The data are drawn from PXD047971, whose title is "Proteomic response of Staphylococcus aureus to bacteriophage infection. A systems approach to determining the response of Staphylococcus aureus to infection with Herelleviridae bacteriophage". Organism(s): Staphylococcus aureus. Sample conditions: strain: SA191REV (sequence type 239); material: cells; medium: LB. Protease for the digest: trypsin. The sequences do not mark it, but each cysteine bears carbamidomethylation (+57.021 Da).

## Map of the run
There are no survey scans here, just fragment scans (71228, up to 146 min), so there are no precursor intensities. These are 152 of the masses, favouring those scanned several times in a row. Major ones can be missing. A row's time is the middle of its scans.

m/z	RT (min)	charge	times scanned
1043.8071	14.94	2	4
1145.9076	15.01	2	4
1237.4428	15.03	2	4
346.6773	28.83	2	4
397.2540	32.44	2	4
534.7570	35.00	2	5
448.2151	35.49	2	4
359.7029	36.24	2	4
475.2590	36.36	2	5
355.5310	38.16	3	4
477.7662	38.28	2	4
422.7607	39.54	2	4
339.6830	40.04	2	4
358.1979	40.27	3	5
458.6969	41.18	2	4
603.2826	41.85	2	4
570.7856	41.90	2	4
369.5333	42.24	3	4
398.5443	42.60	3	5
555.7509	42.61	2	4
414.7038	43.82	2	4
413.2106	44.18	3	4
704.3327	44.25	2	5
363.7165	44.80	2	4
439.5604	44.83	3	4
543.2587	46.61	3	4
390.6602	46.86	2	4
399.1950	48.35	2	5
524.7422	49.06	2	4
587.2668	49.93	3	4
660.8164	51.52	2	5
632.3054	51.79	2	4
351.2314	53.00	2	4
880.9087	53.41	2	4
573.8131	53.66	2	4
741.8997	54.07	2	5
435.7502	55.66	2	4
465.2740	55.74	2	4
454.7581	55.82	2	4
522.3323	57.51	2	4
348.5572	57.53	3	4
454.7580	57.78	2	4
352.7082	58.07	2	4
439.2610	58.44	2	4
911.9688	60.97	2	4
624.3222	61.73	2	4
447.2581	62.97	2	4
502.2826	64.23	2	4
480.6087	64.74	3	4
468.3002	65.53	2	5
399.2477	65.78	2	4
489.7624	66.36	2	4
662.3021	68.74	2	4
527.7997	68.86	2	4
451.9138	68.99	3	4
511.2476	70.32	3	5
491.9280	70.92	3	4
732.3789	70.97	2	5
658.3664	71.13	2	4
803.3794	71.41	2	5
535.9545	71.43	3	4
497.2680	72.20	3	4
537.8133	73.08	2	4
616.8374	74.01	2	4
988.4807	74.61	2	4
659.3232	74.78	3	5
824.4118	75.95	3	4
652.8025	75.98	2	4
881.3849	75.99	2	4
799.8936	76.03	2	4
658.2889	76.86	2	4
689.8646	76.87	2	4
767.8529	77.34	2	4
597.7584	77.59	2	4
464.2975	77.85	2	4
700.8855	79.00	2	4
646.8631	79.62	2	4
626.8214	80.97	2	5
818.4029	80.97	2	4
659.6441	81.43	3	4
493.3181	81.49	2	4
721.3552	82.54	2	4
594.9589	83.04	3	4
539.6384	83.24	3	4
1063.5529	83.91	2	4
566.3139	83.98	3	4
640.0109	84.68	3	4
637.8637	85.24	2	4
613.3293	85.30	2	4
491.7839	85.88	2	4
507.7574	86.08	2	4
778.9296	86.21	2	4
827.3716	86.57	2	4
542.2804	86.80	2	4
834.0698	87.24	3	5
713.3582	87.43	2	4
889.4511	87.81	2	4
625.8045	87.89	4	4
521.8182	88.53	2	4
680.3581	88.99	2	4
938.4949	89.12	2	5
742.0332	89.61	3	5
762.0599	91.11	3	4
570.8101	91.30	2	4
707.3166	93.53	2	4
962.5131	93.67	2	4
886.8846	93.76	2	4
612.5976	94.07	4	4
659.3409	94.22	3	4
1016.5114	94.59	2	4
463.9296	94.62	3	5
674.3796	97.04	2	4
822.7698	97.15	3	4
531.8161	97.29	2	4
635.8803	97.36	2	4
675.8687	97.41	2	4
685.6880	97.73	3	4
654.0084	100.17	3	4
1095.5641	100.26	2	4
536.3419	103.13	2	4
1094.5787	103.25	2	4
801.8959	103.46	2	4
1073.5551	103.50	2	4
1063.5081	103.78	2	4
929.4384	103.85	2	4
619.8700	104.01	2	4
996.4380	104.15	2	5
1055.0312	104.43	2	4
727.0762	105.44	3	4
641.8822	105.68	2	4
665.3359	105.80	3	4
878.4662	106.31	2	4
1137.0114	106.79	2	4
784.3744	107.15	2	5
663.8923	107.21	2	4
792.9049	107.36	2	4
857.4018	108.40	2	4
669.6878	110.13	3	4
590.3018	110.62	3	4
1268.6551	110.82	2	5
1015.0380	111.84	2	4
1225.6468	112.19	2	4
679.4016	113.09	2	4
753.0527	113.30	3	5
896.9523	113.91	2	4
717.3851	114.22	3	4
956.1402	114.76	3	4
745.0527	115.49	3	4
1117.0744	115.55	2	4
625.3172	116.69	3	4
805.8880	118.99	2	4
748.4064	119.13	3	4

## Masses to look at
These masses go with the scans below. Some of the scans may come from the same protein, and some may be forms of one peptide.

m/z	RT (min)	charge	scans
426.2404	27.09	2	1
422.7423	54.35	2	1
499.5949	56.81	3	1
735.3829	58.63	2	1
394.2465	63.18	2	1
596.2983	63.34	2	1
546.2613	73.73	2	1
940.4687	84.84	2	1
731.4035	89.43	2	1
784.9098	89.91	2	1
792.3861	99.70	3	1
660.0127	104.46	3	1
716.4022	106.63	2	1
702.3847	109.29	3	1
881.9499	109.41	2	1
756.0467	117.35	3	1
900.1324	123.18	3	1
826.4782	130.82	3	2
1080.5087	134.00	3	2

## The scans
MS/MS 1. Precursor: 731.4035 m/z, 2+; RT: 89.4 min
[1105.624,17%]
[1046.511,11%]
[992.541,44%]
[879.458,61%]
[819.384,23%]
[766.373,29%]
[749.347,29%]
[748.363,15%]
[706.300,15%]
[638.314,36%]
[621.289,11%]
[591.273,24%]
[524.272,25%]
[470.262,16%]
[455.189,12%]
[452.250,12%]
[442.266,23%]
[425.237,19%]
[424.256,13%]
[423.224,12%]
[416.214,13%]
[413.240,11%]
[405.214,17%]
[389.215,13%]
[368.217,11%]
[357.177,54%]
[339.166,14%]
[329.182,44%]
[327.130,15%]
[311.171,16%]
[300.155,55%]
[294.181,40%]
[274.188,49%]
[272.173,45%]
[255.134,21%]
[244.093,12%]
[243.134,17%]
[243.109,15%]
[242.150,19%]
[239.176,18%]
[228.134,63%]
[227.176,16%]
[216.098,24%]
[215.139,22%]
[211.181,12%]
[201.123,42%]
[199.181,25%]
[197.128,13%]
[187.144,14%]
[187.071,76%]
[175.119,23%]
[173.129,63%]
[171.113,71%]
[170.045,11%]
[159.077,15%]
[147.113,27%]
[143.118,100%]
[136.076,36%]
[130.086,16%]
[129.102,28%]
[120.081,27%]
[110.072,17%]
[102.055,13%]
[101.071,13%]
Fragment assignments: 101.071 = imm. Q; 102.055 = imm. E; 120.081 = imm. F; 129.102 = y1-H2O; 130.086 = y1-NH3; 143.118 = a2; 147.113 = y1; 159.077 = GE-CO internal; 171.113 = b2; 187.071 = GE internal; 199.181 = II-CO internal; 215.139 = EI-CO internal; 216.098 = NT internal; 227.176 = II internal; 228.134 = b3; 242.150 = IQ internal; 243.109 = QN internal; 243.134 = EI internal; 294.181 = y2; 300.155 = LGE internal; 329.182 = a4; 339.166 = b4-H2O; 357.177 = b4; 405.214 = y3-H2O; 413.240 = LGEI internal; 423.224 = y3; 442.266 = a5; 452.250 = b5-H2O; 470.262 = b5; 524.272 = y4; 621.289 = y5-NH3; 638.314 = y5; 748.363 = y6-H2O; 749.347 = y6-NH3; 766.373 = y6; 879.458 = y7; 992.541 = y8; 1105.624 = y9
Best candidate: GLGEIIIQNTEFK
Match probability: 99%

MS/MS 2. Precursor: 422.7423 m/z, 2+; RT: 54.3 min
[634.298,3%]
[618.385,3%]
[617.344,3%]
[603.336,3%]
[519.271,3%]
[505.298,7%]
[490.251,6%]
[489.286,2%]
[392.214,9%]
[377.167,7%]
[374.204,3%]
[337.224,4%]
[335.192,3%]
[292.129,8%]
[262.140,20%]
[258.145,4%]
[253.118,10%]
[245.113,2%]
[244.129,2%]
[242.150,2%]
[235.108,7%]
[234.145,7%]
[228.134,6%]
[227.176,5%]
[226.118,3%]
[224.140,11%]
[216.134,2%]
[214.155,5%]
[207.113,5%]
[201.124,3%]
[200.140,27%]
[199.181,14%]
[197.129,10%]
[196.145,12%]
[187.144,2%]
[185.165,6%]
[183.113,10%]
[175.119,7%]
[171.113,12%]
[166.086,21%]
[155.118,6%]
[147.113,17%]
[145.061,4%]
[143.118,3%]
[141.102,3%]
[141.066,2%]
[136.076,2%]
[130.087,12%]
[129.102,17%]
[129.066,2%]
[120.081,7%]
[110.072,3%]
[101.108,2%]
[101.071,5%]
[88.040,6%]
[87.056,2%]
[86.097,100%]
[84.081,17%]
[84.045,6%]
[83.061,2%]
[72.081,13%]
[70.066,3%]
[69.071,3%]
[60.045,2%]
Fragment assignments: 84.045 = imm. Q-NH3; 84.081 = imm. K-NH3; 86.097 = imm. L/I; 88.040 = imm. D; 101.071 = a1; 101.108 = imm. K; 129.102 = y1-H2O; 130.087 = y1-NH3; 147.113 = y1; 214.155 = a2; 224.140 = b2-H2O; 242.150 = b2; 244.129 = y2-H2O; 245.113 = y2-NH3; 262.140 = y2; 337.224 = b3-H2O; 377.167 = y3; 490.251 = y4; 603.336 = y5
Best candidate: QLILDDK
Match probability: 98%

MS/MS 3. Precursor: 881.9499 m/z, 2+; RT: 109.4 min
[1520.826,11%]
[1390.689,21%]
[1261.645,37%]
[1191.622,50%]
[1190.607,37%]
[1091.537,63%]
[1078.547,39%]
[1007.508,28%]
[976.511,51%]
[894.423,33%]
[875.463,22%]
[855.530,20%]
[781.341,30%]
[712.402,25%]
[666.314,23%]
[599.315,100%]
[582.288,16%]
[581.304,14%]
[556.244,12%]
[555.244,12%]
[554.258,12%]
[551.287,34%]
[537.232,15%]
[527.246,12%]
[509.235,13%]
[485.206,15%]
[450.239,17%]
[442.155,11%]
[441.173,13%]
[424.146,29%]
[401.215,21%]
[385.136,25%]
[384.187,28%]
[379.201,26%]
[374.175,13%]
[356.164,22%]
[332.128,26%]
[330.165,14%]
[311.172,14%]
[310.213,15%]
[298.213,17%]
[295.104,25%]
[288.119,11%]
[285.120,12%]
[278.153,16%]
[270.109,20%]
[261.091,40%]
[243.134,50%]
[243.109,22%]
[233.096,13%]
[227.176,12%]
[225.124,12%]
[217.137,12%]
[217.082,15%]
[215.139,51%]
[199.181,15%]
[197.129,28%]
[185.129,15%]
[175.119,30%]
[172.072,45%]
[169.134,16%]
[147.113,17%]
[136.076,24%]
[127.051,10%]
Fragment assignments: 147.113 = y1; 172.072 = b2; 243.109 = b3; 270.109 = ASE-H2O internal; 278.153 = y2; 288.119 = ASE internal; 298.213 = ILA internal; 330.165 = SEI internal; 379.201 = y3; 441.173 = b5-H2O; 442.155 = b5-NH3; 450.239 = y4; 551.287 = y5; 554.258 = b6-H2O; 555.244 = b6-NH3; 666.314 = y6; 781.341 = y7; 894.423 = y8; 1007.508 = y9; 1078.547 = y10; 1191.622 = y11
Best candidate: GNASEILALIDDTATMK
Match probability: 99%

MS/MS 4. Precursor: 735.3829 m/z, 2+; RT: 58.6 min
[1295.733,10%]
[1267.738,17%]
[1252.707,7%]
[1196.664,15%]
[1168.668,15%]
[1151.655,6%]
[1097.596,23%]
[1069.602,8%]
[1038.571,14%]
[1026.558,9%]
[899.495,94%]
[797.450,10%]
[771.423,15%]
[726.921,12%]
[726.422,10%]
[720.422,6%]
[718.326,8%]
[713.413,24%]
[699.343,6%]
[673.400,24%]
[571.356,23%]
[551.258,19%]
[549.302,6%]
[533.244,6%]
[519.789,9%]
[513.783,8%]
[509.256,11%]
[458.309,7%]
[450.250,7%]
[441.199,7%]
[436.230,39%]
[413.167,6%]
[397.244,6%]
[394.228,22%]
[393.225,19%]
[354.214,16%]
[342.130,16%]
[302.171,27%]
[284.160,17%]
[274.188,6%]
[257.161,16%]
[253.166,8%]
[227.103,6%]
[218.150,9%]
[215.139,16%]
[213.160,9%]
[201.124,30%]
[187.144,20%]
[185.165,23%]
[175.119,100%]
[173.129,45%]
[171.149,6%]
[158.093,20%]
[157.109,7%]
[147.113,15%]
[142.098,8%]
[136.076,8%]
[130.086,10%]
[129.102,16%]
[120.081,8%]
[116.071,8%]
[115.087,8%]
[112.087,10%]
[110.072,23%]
Fragment assignments: 110.072 = imm. H; 129.102 = y1-H2O; 130.086 = y1-NH3; 136.076 = imm. Y; 147.113 = y1; 185.165 = a2; 201.124 = y2-NH3; 213.160 = b2; 218.150 = y2; 699.343 = b6; 771.423 = y7
Best candidate: VIEGYHPDEVLAK
Match probability: 90%
Looks chimeric with: SITLRPEGTAAVVR (2+, m/z 735.43): 175.119 = y1; 274.188 = y2; 302.171 = b3; 571.356 = b5; 673.400 = y7; 797.450 = b7; 899.495 = y9; 1026.558 = b10; 1097.596 = b11; 1196.664 = b12; 1295.733 = b13

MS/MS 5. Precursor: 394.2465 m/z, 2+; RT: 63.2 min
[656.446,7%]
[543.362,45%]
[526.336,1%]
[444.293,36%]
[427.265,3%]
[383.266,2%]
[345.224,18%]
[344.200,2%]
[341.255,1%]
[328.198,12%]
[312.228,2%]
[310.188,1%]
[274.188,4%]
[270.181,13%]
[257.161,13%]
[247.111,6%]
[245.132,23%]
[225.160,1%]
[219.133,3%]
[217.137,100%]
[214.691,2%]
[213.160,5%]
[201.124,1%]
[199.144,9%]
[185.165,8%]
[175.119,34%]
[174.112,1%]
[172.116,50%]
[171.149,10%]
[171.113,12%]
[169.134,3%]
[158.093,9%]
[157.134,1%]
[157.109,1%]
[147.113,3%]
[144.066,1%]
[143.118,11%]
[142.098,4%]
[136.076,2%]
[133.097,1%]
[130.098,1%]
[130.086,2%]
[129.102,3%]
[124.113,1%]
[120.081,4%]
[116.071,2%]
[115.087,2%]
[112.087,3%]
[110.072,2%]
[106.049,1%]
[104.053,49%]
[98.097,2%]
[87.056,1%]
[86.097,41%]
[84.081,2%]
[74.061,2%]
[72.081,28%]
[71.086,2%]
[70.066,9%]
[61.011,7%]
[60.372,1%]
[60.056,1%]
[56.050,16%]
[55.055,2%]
Fragment assignments: 72.081 = imm. V; 86.097 = imm. L/I; 104.053 = imm. M; 112.087 = imm. R-NH3; 143.118 = VA-CO internal; 157.109 = y1-H2O; 158.093 = y1-NH3; 171.113 = VA internal; 171.149 = VV-CO internal; 175.119 = y1; 185.165 = LV-CO internal; 199.144 = VV internal; 213.160 = LV internal; 217.137 = a2; 245.132 = b2; 257.161 = y2-NH3; 270.181 = VVA internal; 274.188 = y2; 312.228 = LVV internal; 328.198 = y3-NH3; 344.200 = b3; 345.224 = y3; 383.266 = LVVA internal; 427.265 = y4-NH3; 444.293 = y4; 526.336 = y5-NH3; 543.362 = y5; 656.446 = y6
Best candidate: MLVVAVR
Match probability: 99%

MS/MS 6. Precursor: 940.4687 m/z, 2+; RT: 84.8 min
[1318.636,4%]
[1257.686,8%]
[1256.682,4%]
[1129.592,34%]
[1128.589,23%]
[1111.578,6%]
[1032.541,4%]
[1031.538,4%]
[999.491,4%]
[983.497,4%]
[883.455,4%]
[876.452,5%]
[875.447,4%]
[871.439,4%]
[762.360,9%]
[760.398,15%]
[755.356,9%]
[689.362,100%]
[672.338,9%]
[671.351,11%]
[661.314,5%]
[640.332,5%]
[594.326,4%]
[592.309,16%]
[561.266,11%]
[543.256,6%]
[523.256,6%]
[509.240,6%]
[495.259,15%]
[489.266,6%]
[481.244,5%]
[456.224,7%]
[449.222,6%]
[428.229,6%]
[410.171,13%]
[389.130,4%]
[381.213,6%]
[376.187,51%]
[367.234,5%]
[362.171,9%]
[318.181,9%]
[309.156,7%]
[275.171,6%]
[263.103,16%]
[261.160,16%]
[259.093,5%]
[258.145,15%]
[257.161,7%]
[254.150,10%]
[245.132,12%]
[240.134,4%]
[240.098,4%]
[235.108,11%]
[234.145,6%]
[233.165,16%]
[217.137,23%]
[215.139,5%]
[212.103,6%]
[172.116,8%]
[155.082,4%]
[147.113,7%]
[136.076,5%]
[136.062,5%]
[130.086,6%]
Fragment assignments: 130.086 = y1-NH3; 147.113 = y1; 217.137 = a2; 234.145 = y2; 240.134 = GLS-H2O internal; 245.132 = b2; 258.145 = GLS internal; 309.156 = PPN internal; 318.181 = LFG internal; 381.213 = y3; 449.222 = b4; 456.224 = PPNF internal; 495.259 = y4; 543.256 = PPNFS internal; 592.309 = y5; 671.351 = y6-H2O; 672.338 = y6-NH3; 689.362 = y6; 760.398 = y7; 871.439 = y8-NH3; 999.491 = y9-NH3; 1318.636 = y12
Best candidate: MLFGLSSQQQAPPNFSK
Match probability: 99%

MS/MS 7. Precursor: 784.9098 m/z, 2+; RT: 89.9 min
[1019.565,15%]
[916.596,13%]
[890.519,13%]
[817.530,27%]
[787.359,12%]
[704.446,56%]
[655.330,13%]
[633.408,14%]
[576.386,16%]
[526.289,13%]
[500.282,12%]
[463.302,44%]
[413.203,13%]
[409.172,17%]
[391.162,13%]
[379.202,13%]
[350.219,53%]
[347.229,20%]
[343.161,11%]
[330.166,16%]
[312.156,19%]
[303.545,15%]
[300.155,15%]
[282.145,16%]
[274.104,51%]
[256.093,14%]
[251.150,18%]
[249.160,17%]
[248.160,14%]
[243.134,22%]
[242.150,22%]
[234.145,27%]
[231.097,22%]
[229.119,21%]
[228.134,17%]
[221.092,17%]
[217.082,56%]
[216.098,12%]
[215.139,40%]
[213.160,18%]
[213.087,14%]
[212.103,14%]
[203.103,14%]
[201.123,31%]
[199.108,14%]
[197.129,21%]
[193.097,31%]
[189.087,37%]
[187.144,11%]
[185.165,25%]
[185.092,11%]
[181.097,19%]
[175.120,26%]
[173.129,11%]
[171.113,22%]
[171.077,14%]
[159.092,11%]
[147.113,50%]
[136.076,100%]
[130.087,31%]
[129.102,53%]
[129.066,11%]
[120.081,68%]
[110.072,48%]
Fragment assignments: 129.102 = y1-H2O; 130.087 = y1-NH3; 136.076 = imm. Y; 147.113 = y1; 189.087 = a2; 217.082 = b2; 234.145 = y2; 256.093 = b3-H2O; 274.104 = b3; 312.156 = LES-H2O internal; 330.166 = LES internal; 347.229 = y3; 890.519 = y8; 1019.565 = y9
Best candidate: SEGYLESELTIISK
Match probability: 99%

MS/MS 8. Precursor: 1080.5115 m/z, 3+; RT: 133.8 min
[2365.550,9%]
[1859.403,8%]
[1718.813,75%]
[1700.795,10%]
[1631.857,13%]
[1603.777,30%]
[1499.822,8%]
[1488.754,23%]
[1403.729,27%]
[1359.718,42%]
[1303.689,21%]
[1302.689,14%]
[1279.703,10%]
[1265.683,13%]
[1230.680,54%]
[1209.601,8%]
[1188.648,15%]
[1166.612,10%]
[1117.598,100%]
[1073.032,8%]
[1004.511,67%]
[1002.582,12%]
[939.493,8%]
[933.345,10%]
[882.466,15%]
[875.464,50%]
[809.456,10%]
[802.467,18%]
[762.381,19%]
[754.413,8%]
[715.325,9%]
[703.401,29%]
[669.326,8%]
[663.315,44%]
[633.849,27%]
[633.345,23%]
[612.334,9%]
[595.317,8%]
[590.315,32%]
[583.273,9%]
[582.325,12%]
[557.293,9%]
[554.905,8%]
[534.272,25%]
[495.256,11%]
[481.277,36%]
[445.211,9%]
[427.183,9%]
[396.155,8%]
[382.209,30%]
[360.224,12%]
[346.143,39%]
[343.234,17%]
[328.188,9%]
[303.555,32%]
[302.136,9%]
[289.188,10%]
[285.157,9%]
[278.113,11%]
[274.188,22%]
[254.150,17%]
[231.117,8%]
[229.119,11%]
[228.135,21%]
Fragment assignments: nothing assigned
Best candidate: unassigned
Several fragments fit a peptide of similar m/z: NIPGVQVTTAQGLNVLDITNADSLVITEAAAK (3+, m/z 1079.58): 228.135 = b2; 289.188 = y3; 360.224 = y4; 382.209 = b4; 481.277 = b5; 590.315 = y6; 703.401 = y7; 802.467 = y8; 809.456 = b8; 1002.582 = y10; 1166.612 = b12; 1188.648 = y12; 1279.703 = b13; 1302.689 = y13; 1403.729 = y14; 1631.857 = y16

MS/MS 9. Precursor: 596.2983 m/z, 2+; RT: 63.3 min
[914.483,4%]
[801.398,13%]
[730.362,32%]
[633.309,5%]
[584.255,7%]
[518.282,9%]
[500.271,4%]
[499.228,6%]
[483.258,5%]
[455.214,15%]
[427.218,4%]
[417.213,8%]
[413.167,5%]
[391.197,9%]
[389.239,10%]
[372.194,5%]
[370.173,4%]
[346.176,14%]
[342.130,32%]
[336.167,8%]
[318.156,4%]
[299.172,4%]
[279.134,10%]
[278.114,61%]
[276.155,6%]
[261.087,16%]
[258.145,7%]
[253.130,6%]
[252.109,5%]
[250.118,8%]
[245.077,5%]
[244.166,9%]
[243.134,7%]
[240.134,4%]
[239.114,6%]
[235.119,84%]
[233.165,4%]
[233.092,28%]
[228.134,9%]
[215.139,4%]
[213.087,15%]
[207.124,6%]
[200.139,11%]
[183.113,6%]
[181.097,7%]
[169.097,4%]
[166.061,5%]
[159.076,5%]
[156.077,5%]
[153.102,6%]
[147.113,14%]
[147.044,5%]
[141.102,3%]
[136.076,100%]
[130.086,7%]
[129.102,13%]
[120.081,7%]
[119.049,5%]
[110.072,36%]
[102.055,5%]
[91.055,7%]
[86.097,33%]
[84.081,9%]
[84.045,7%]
Fragment assignments: 84.045 = imm. E-H2O; 84.081 = imm. K-NH3; 86.097 = imm. L/I; 102.055 = imm. E; 129.102 = y1-H2O; 130.086 = y1-NH3; 136.076 = imm. Y; 141.102 = AP-CO internal; 147.113 = y1; 169.097 = AP internal; 200.139 = NL-CO internal; 213.087 = PD internal; 215.139 = EL-CO internal; 228.134 = NL internal; 243.134 = EL internal; 245.077 = DE internal; 250.118 = a2; 258.145 = y2-H2O; 261.087 = b2-NH3; 276.155 = y2; 278.114 = b2; 299.172 = NLA internal; 342.130 = PDE internal; 389.239 = y3; 391.197 = b3; 413.167 = APDE internal; 455.214 = PDEL internal; 500.271 = y4-H2O; 518.282 = y4; 584.255 = PDELE internal; 633.309 = y5; 730.362 = y6; 801.398 = y7; 914.483 = y8
Best candidate: YNLAPDELEK
Match probability: 99%

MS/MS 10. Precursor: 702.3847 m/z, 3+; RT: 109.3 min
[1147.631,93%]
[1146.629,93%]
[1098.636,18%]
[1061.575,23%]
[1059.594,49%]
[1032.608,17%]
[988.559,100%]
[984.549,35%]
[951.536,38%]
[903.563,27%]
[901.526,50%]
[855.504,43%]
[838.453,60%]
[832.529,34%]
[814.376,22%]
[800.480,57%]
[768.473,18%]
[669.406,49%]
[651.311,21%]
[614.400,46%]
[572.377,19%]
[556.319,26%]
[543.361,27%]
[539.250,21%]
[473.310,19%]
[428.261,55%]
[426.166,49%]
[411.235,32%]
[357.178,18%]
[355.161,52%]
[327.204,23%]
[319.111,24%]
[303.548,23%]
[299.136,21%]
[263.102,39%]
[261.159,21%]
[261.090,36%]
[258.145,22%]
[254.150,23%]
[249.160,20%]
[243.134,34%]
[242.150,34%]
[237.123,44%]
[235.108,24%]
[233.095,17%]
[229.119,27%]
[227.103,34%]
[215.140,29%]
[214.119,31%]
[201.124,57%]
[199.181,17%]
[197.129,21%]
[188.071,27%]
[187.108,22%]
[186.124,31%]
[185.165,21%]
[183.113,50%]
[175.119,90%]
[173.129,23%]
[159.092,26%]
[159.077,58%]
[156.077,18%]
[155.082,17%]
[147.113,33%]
Fragment assignments: 175.119 = y1; 235.108 = a2; 254.150 = PGV internal; 263.102 = b2; 355.161 = PEQ internal; 411.235 = y4-NH3; 426.166 = b3; 428.261 = y4; 539.250 = b4; 556.319 = y5; 669.406 = y6; 768.473 = y7; 855.504 = y8; 984.549 = y9
Best candidate: FDYIIPEQLESVIQPGVR as its M+2 isotope
Match probability: 90%

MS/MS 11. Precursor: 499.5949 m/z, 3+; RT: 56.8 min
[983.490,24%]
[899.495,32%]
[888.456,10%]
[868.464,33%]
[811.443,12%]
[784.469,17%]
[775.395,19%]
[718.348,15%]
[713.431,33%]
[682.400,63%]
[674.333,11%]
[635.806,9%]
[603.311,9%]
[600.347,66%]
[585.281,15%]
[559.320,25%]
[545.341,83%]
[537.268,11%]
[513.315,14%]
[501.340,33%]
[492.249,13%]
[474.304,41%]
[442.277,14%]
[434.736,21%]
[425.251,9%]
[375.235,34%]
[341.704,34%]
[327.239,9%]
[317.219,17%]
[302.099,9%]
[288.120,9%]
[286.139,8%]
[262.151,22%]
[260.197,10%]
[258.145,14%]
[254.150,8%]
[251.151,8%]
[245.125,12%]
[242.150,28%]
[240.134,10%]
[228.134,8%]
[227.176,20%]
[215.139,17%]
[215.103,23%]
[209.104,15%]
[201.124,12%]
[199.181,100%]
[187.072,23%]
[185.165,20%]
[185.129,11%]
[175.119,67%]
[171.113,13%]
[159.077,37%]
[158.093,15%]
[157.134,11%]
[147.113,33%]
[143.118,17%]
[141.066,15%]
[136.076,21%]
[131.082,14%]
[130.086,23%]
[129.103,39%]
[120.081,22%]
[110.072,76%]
Fragment assignments: 110.072 = imm. H; 131.082 = TG-CO internal; 141.066 = TG-H2O internal; 143.118 = AV-CO internal; 158.093 = y1-NH3; 159.077 = TG internal; 171.113 = AV internal; 175.119 = y1; 187.072 = GE internal; 199.181 = a2; 201.124 = LS internal; 209.104 = HA internal; 215.139 = LT internal; 227.176 = b2; 245.125 = y2-NH3; 262.151 = y2; 288.120 = TGE internal; 302.099 = GED internal; 341.704 = y6²⁺; 375.235 = y3; 434.736 = y8²⁺; 474.304 = y4; 492.249 = y9²⁺; 545.341 = y5; 585.281 = y11²⁺; 635.806 = y12²⁺; 682.400 = y6; 811.443 = y7; 868.464 = y8; 983.490 = y9
Best candidate: LLTGEDGEHAVLSR
Match probability: 99%

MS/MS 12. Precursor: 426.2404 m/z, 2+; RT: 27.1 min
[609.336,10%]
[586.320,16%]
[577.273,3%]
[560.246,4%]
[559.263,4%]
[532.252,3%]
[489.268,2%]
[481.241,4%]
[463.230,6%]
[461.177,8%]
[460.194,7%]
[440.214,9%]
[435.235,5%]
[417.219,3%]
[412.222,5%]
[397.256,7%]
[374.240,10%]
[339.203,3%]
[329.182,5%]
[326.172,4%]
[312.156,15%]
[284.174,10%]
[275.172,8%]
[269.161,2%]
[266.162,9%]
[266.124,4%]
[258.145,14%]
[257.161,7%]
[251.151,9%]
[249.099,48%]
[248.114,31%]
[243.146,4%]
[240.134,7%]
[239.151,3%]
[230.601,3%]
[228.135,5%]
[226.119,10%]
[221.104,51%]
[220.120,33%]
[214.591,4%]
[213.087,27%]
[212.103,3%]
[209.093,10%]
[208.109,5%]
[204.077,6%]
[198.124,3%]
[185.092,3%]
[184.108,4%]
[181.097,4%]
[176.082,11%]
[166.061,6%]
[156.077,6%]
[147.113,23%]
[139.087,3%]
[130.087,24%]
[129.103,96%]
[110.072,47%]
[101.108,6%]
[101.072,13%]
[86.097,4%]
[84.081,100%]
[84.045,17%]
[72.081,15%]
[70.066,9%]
Fragment assignments: 70.066 = imm. P; 84.081 = imm. K-NH3; 86.097 = imm. L/I; 101.108 = a1; 110.072 = imm. H; 129.103 = y1-H2O; 130.087 = y1-NH3; 147.113 = y1; 226.119 = b2-NH3; 243.146 = b2; 266.162 = y2-H2O; 284.174 = y2; 397.256 = y3; 609.336 = y5
Best candidate: KNPDLHK
Match probability: 95%

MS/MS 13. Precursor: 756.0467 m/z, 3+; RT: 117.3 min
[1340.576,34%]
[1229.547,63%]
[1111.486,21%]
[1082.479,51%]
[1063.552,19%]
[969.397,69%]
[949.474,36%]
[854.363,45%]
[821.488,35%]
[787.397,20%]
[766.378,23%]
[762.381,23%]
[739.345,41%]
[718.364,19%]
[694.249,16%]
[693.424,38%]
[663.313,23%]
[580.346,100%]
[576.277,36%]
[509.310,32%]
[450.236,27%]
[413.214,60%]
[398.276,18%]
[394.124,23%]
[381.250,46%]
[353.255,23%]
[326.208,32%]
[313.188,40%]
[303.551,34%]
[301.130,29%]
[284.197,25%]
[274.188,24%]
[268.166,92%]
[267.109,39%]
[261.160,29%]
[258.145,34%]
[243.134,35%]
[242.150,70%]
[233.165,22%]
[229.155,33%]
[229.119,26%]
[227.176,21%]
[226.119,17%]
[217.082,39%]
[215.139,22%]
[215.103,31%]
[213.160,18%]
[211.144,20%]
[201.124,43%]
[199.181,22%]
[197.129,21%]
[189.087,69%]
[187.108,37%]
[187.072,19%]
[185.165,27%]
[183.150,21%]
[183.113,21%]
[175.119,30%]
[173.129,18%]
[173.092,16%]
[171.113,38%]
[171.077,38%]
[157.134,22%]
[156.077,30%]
Fragment assignments: 189.087 = a2; 217.082 = b2; 258.145 = y2-H2O; 268.166 = PGL internal; 284.197 = GLL internal; 313.188 = AIQ internal; 381.250 = PGLL internal; 394.124 = DDY internal; 413.214 = y3; 576.277 = y4; 739.345 = y5; 854.363 = y6; 969.397 = y7; 1082.479 = y8; 1229.547 = y9; 1340.576 = y10-NH3
Best candidate: SEPGLLKAIQFLDDYYHEK
Match probability: 90%

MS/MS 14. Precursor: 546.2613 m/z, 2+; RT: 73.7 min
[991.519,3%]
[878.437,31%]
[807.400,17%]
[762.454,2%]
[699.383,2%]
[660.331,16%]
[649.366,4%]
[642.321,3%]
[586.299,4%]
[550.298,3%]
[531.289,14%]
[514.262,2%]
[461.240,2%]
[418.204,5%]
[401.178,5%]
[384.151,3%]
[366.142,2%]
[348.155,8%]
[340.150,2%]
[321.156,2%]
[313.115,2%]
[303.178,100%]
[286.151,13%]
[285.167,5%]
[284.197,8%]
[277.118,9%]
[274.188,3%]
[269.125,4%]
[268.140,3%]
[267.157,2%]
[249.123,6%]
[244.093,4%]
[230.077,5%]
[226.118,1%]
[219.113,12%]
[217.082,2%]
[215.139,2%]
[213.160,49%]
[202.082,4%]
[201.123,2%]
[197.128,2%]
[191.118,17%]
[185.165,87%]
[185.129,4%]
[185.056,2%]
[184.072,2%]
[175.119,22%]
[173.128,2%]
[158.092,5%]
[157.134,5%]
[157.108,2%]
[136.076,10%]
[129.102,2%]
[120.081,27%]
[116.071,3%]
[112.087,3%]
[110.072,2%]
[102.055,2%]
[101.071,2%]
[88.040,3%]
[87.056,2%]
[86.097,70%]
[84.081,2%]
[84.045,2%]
Fragment assignments: 86.097 = imm. L/I; 87.056 = a1; 88.040 = imm. D; 112.087 = imm. R-NH3; 120.081 = imm. F; 136.076 = imm. Y; 157.108 = y1-H2O; 158.092 = y1-NH3; 175.119 = y1; 202.082 = a2; 230.077 = b2; 321.156 = y2-NH3; 586.299 = y4; 699.383 = y5
Best candidate: NDYLTFYR
Match probability: 98%
Looks chimeric with: VLAFEIDQR (2+, m/z 545.80): 213.160 = b2; 284.197 = b3; 303.178 = y2; 418.204 = y3; 531.289 = y4; 660.331 = y5; 807.400 = y6; 878.437 = y7; 991.519 = y8

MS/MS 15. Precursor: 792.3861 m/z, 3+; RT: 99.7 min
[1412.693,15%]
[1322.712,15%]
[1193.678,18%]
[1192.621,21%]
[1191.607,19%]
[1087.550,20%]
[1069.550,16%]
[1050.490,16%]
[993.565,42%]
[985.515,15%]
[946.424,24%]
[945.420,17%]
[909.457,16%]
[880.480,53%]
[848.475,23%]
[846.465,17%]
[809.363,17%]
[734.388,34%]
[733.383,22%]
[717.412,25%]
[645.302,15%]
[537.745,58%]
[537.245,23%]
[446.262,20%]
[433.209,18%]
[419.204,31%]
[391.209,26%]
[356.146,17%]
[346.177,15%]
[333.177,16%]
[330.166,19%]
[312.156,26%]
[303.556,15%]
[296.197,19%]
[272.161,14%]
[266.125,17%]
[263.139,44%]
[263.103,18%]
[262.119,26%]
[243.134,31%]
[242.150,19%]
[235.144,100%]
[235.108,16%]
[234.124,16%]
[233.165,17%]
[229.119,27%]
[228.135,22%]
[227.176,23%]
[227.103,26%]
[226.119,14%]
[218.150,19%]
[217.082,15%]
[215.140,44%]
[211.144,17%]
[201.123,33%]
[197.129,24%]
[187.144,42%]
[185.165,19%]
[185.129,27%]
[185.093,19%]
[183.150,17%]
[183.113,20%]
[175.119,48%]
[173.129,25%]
Fragment assignments: nothing assigned
Best candidate: no confident match

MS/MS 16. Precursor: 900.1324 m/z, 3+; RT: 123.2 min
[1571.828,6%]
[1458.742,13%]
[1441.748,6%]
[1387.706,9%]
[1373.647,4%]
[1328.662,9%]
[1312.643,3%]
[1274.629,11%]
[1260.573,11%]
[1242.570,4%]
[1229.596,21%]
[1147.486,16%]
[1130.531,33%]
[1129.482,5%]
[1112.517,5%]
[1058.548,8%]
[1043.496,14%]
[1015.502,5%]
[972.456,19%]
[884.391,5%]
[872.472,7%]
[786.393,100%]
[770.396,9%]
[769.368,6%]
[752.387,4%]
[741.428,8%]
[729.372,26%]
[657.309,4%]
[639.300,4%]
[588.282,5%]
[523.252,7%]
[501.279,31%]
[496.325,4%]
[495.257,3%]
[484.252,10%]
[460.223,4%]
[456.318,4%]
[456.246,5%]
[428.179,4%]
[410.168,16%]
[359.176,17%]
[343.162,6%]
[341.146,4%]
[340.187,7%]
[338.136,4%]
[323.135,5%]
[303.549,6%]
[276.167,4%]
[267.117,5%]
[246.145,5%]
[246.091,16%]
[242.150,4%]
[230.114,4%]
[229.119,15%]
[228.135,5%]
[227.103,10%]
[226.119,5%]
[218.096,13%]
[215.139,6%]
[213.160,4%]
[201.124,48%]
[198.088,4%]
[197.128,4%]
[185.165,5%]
Fragment assignments: 201.124 = a2; 229.119 = b2; 496.325 = y4; 741.428 = y7; 872.472 = y8; 1058.548 = y9; 1274.629 = y11; 1387.706 = y12; 1458.742 = y13; 1571.828 = y14
Best candidate: DIQPELTSELIALSEWMGSTHVIK as its M+1 isotope
Match probability: 90%

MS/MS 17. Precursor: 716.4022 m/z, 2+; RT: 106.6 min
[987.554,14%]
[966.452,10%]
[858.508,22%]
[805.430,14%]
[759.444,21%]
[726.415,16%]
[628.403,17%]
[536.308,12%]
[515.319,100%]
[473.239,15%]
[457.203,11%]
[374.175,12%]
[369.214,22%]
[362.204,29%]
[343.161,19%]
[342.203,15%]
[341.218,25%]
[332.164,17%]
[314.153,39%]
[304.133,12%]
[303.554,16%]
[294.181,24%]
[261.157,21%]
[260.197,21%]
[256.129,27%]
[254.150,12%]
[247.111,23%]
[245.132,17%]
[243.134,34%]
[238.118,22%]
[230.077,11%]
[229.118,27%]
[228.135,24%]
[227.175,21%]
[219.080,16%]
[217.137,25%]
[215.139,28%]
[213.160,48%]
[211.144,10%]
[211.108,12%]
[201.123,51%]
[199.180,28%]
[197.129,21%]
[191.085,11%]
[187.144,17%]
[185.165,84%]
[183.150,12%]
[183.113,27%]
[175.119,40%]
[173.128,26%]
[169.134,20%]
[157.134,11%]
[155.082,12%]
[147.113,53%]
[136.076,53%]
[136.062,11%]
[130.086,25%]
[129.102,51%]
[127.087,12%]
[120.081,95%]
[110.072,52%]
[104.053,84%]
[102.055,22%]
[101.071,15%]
Fragment assignments: 102.055 = imm. E; 104.053 = imm. M; 129.102 = y1-H2O; 130.086 = y1-NH3; 147.113 = y1; 173.128 = a2; 183.113 = b2-H2O; 201.123 = b2; 238.118 = PSA-H2O internal; 256.129 = PSA internal; 260.197 = y2; 314.153 = b3-H2O; 332.164 = b3; 342.203 = LEV internal; 369.214 = LPSA internal; 374.175 = MLE internal; 473.239 = MLEV internal; 515.319 = y5; 628.403 = y6; 759.444 = y7; 858.508 = y8; 987.554 = y9
Best candidate: ISMLEVMLPSAIK
Match probability: 99%

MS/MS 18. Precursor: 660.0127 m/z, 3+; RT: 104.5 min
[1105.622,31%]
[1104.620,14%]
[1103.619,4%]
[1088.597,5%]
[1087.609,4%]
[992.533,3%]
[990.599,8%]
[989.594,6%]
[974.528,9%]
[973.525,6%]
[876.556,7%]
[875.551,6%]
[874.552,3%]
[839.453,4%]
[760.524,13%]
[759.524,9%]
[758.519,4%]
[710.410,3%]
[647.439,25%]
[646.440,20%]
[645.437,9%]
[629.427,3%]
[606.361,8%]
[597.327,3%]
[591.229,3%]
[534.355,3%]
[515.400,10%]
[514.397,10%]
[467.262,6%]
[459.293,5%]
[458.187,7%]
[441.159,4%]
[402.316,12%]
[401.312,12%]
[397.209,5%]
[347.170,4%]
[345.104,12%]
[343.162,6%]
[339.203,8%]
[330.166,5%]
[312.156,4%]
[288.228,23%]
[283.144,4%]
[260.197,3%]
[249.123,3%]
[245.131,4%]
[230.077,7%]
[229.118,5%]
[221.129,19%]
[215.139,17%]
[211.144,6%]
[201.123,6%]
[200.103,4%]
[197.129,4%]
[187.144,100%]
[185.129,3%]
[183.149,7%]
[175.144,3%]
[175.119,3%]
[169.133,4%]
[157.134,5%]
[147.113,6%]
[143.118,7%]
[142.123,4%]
Fragment assignments: 147.113 = y1; 221.129 = a2; 249.123 = b2; 260.197 = y2; 459.293 = y4; 606.361 = y5
Best candidate: TFPLQQLSQDDVFAQIK
Match probability: 90%

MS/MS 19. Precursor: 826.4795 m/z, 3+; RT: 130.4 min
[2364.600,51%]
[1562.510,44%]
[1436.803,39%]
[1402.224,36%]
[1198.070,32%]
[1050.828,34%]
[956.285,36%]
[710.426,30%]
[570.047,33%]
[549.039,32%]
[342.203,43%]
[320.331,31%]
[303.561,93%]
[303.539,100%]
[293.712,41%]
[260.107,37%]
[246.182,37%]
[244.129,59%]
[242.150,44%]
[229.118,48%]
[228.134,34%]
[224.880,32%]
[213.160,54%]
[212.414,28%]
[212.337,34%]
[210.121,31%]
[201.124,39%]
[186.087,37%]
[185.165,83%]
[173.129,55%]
Fragment assignments: nothing assigned
Best candidate: unknown

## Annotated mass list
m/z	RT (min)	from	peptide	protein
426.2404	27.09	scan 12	KNPDLHK	Gamma-aminobutyrate permease (A0AA40MIY1)
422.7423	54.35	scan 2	QLILDDK	SAV0387
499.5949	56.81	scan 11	LLTGEDGEHAVLSR	SAV0387
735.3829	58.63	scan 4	VIEGYHPDEVLAK	priA
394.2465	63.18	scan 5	MLVVAVR	SAV0387
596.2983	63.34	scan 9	YNLAPDELEK	SAV0387
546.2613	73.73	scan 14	NDYLTFYR	priA
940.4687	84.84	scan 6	MLFGLSSQQQAPPNFSK	Gamma-aminobutyrate permease (A0AA40MIY1)
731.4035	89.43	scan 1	GLGEIIIQNTEFK	Gamma-aminobutyrate permease (A0AA40MIY1)
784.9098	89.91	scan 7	SEGYLESELTIISK	SAV0387
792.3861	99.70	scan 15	unlabelled	-
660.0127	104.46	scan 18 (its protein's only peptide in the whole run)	TFPLQQLSQDDVFAQIK	Alpha-acetolactate decarboxylase (A0A0H3JTU7) (rests on one peptide)
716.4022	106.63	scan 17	ISMLEVMLPSAIK	priA
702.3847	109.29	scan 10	FDYIIPEQLESVIQPGVR as its M+2 isotope	priA
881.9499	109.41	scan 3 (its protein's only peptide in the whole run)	GNASEILALIDDTATMK	thiM (rests on one peptide)
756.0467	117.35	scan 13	SEPGLLKAIQFLDDYYHEK	priA
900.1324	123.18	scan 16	DIQPELTSELIALSEWMGSTHVIK as its M+1 isotope	priA
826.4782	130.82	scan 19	unlabelled	-
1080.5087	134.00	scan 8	unlabelled	-

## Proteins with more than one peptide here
- Scans 1, 6 and 12: 3 peptides of Gamma-aminobutyrate permease (QU38_08460, A0AA40MIY1). These scans cover residues 59-71, 305-321 and 384-390 of its 453 residues.
- Scans 2, 5, 7, 9 and 11: 5 peptides of UPF0355 protein SAV0387 (SAV0387, Q99WJ2). These scans cover residues 22-35, 64-87 and 90-103 of its 135 residues.
- Scans 4, 10, 13, 14, 16 and 17: 6 peptides of Replication restart protein PriA (priA, A0AAN1ZNI1). These scans cover residues 18-35, 73-96, 98-110, 182-194, 683-690 and 766-784 of its 802 residues.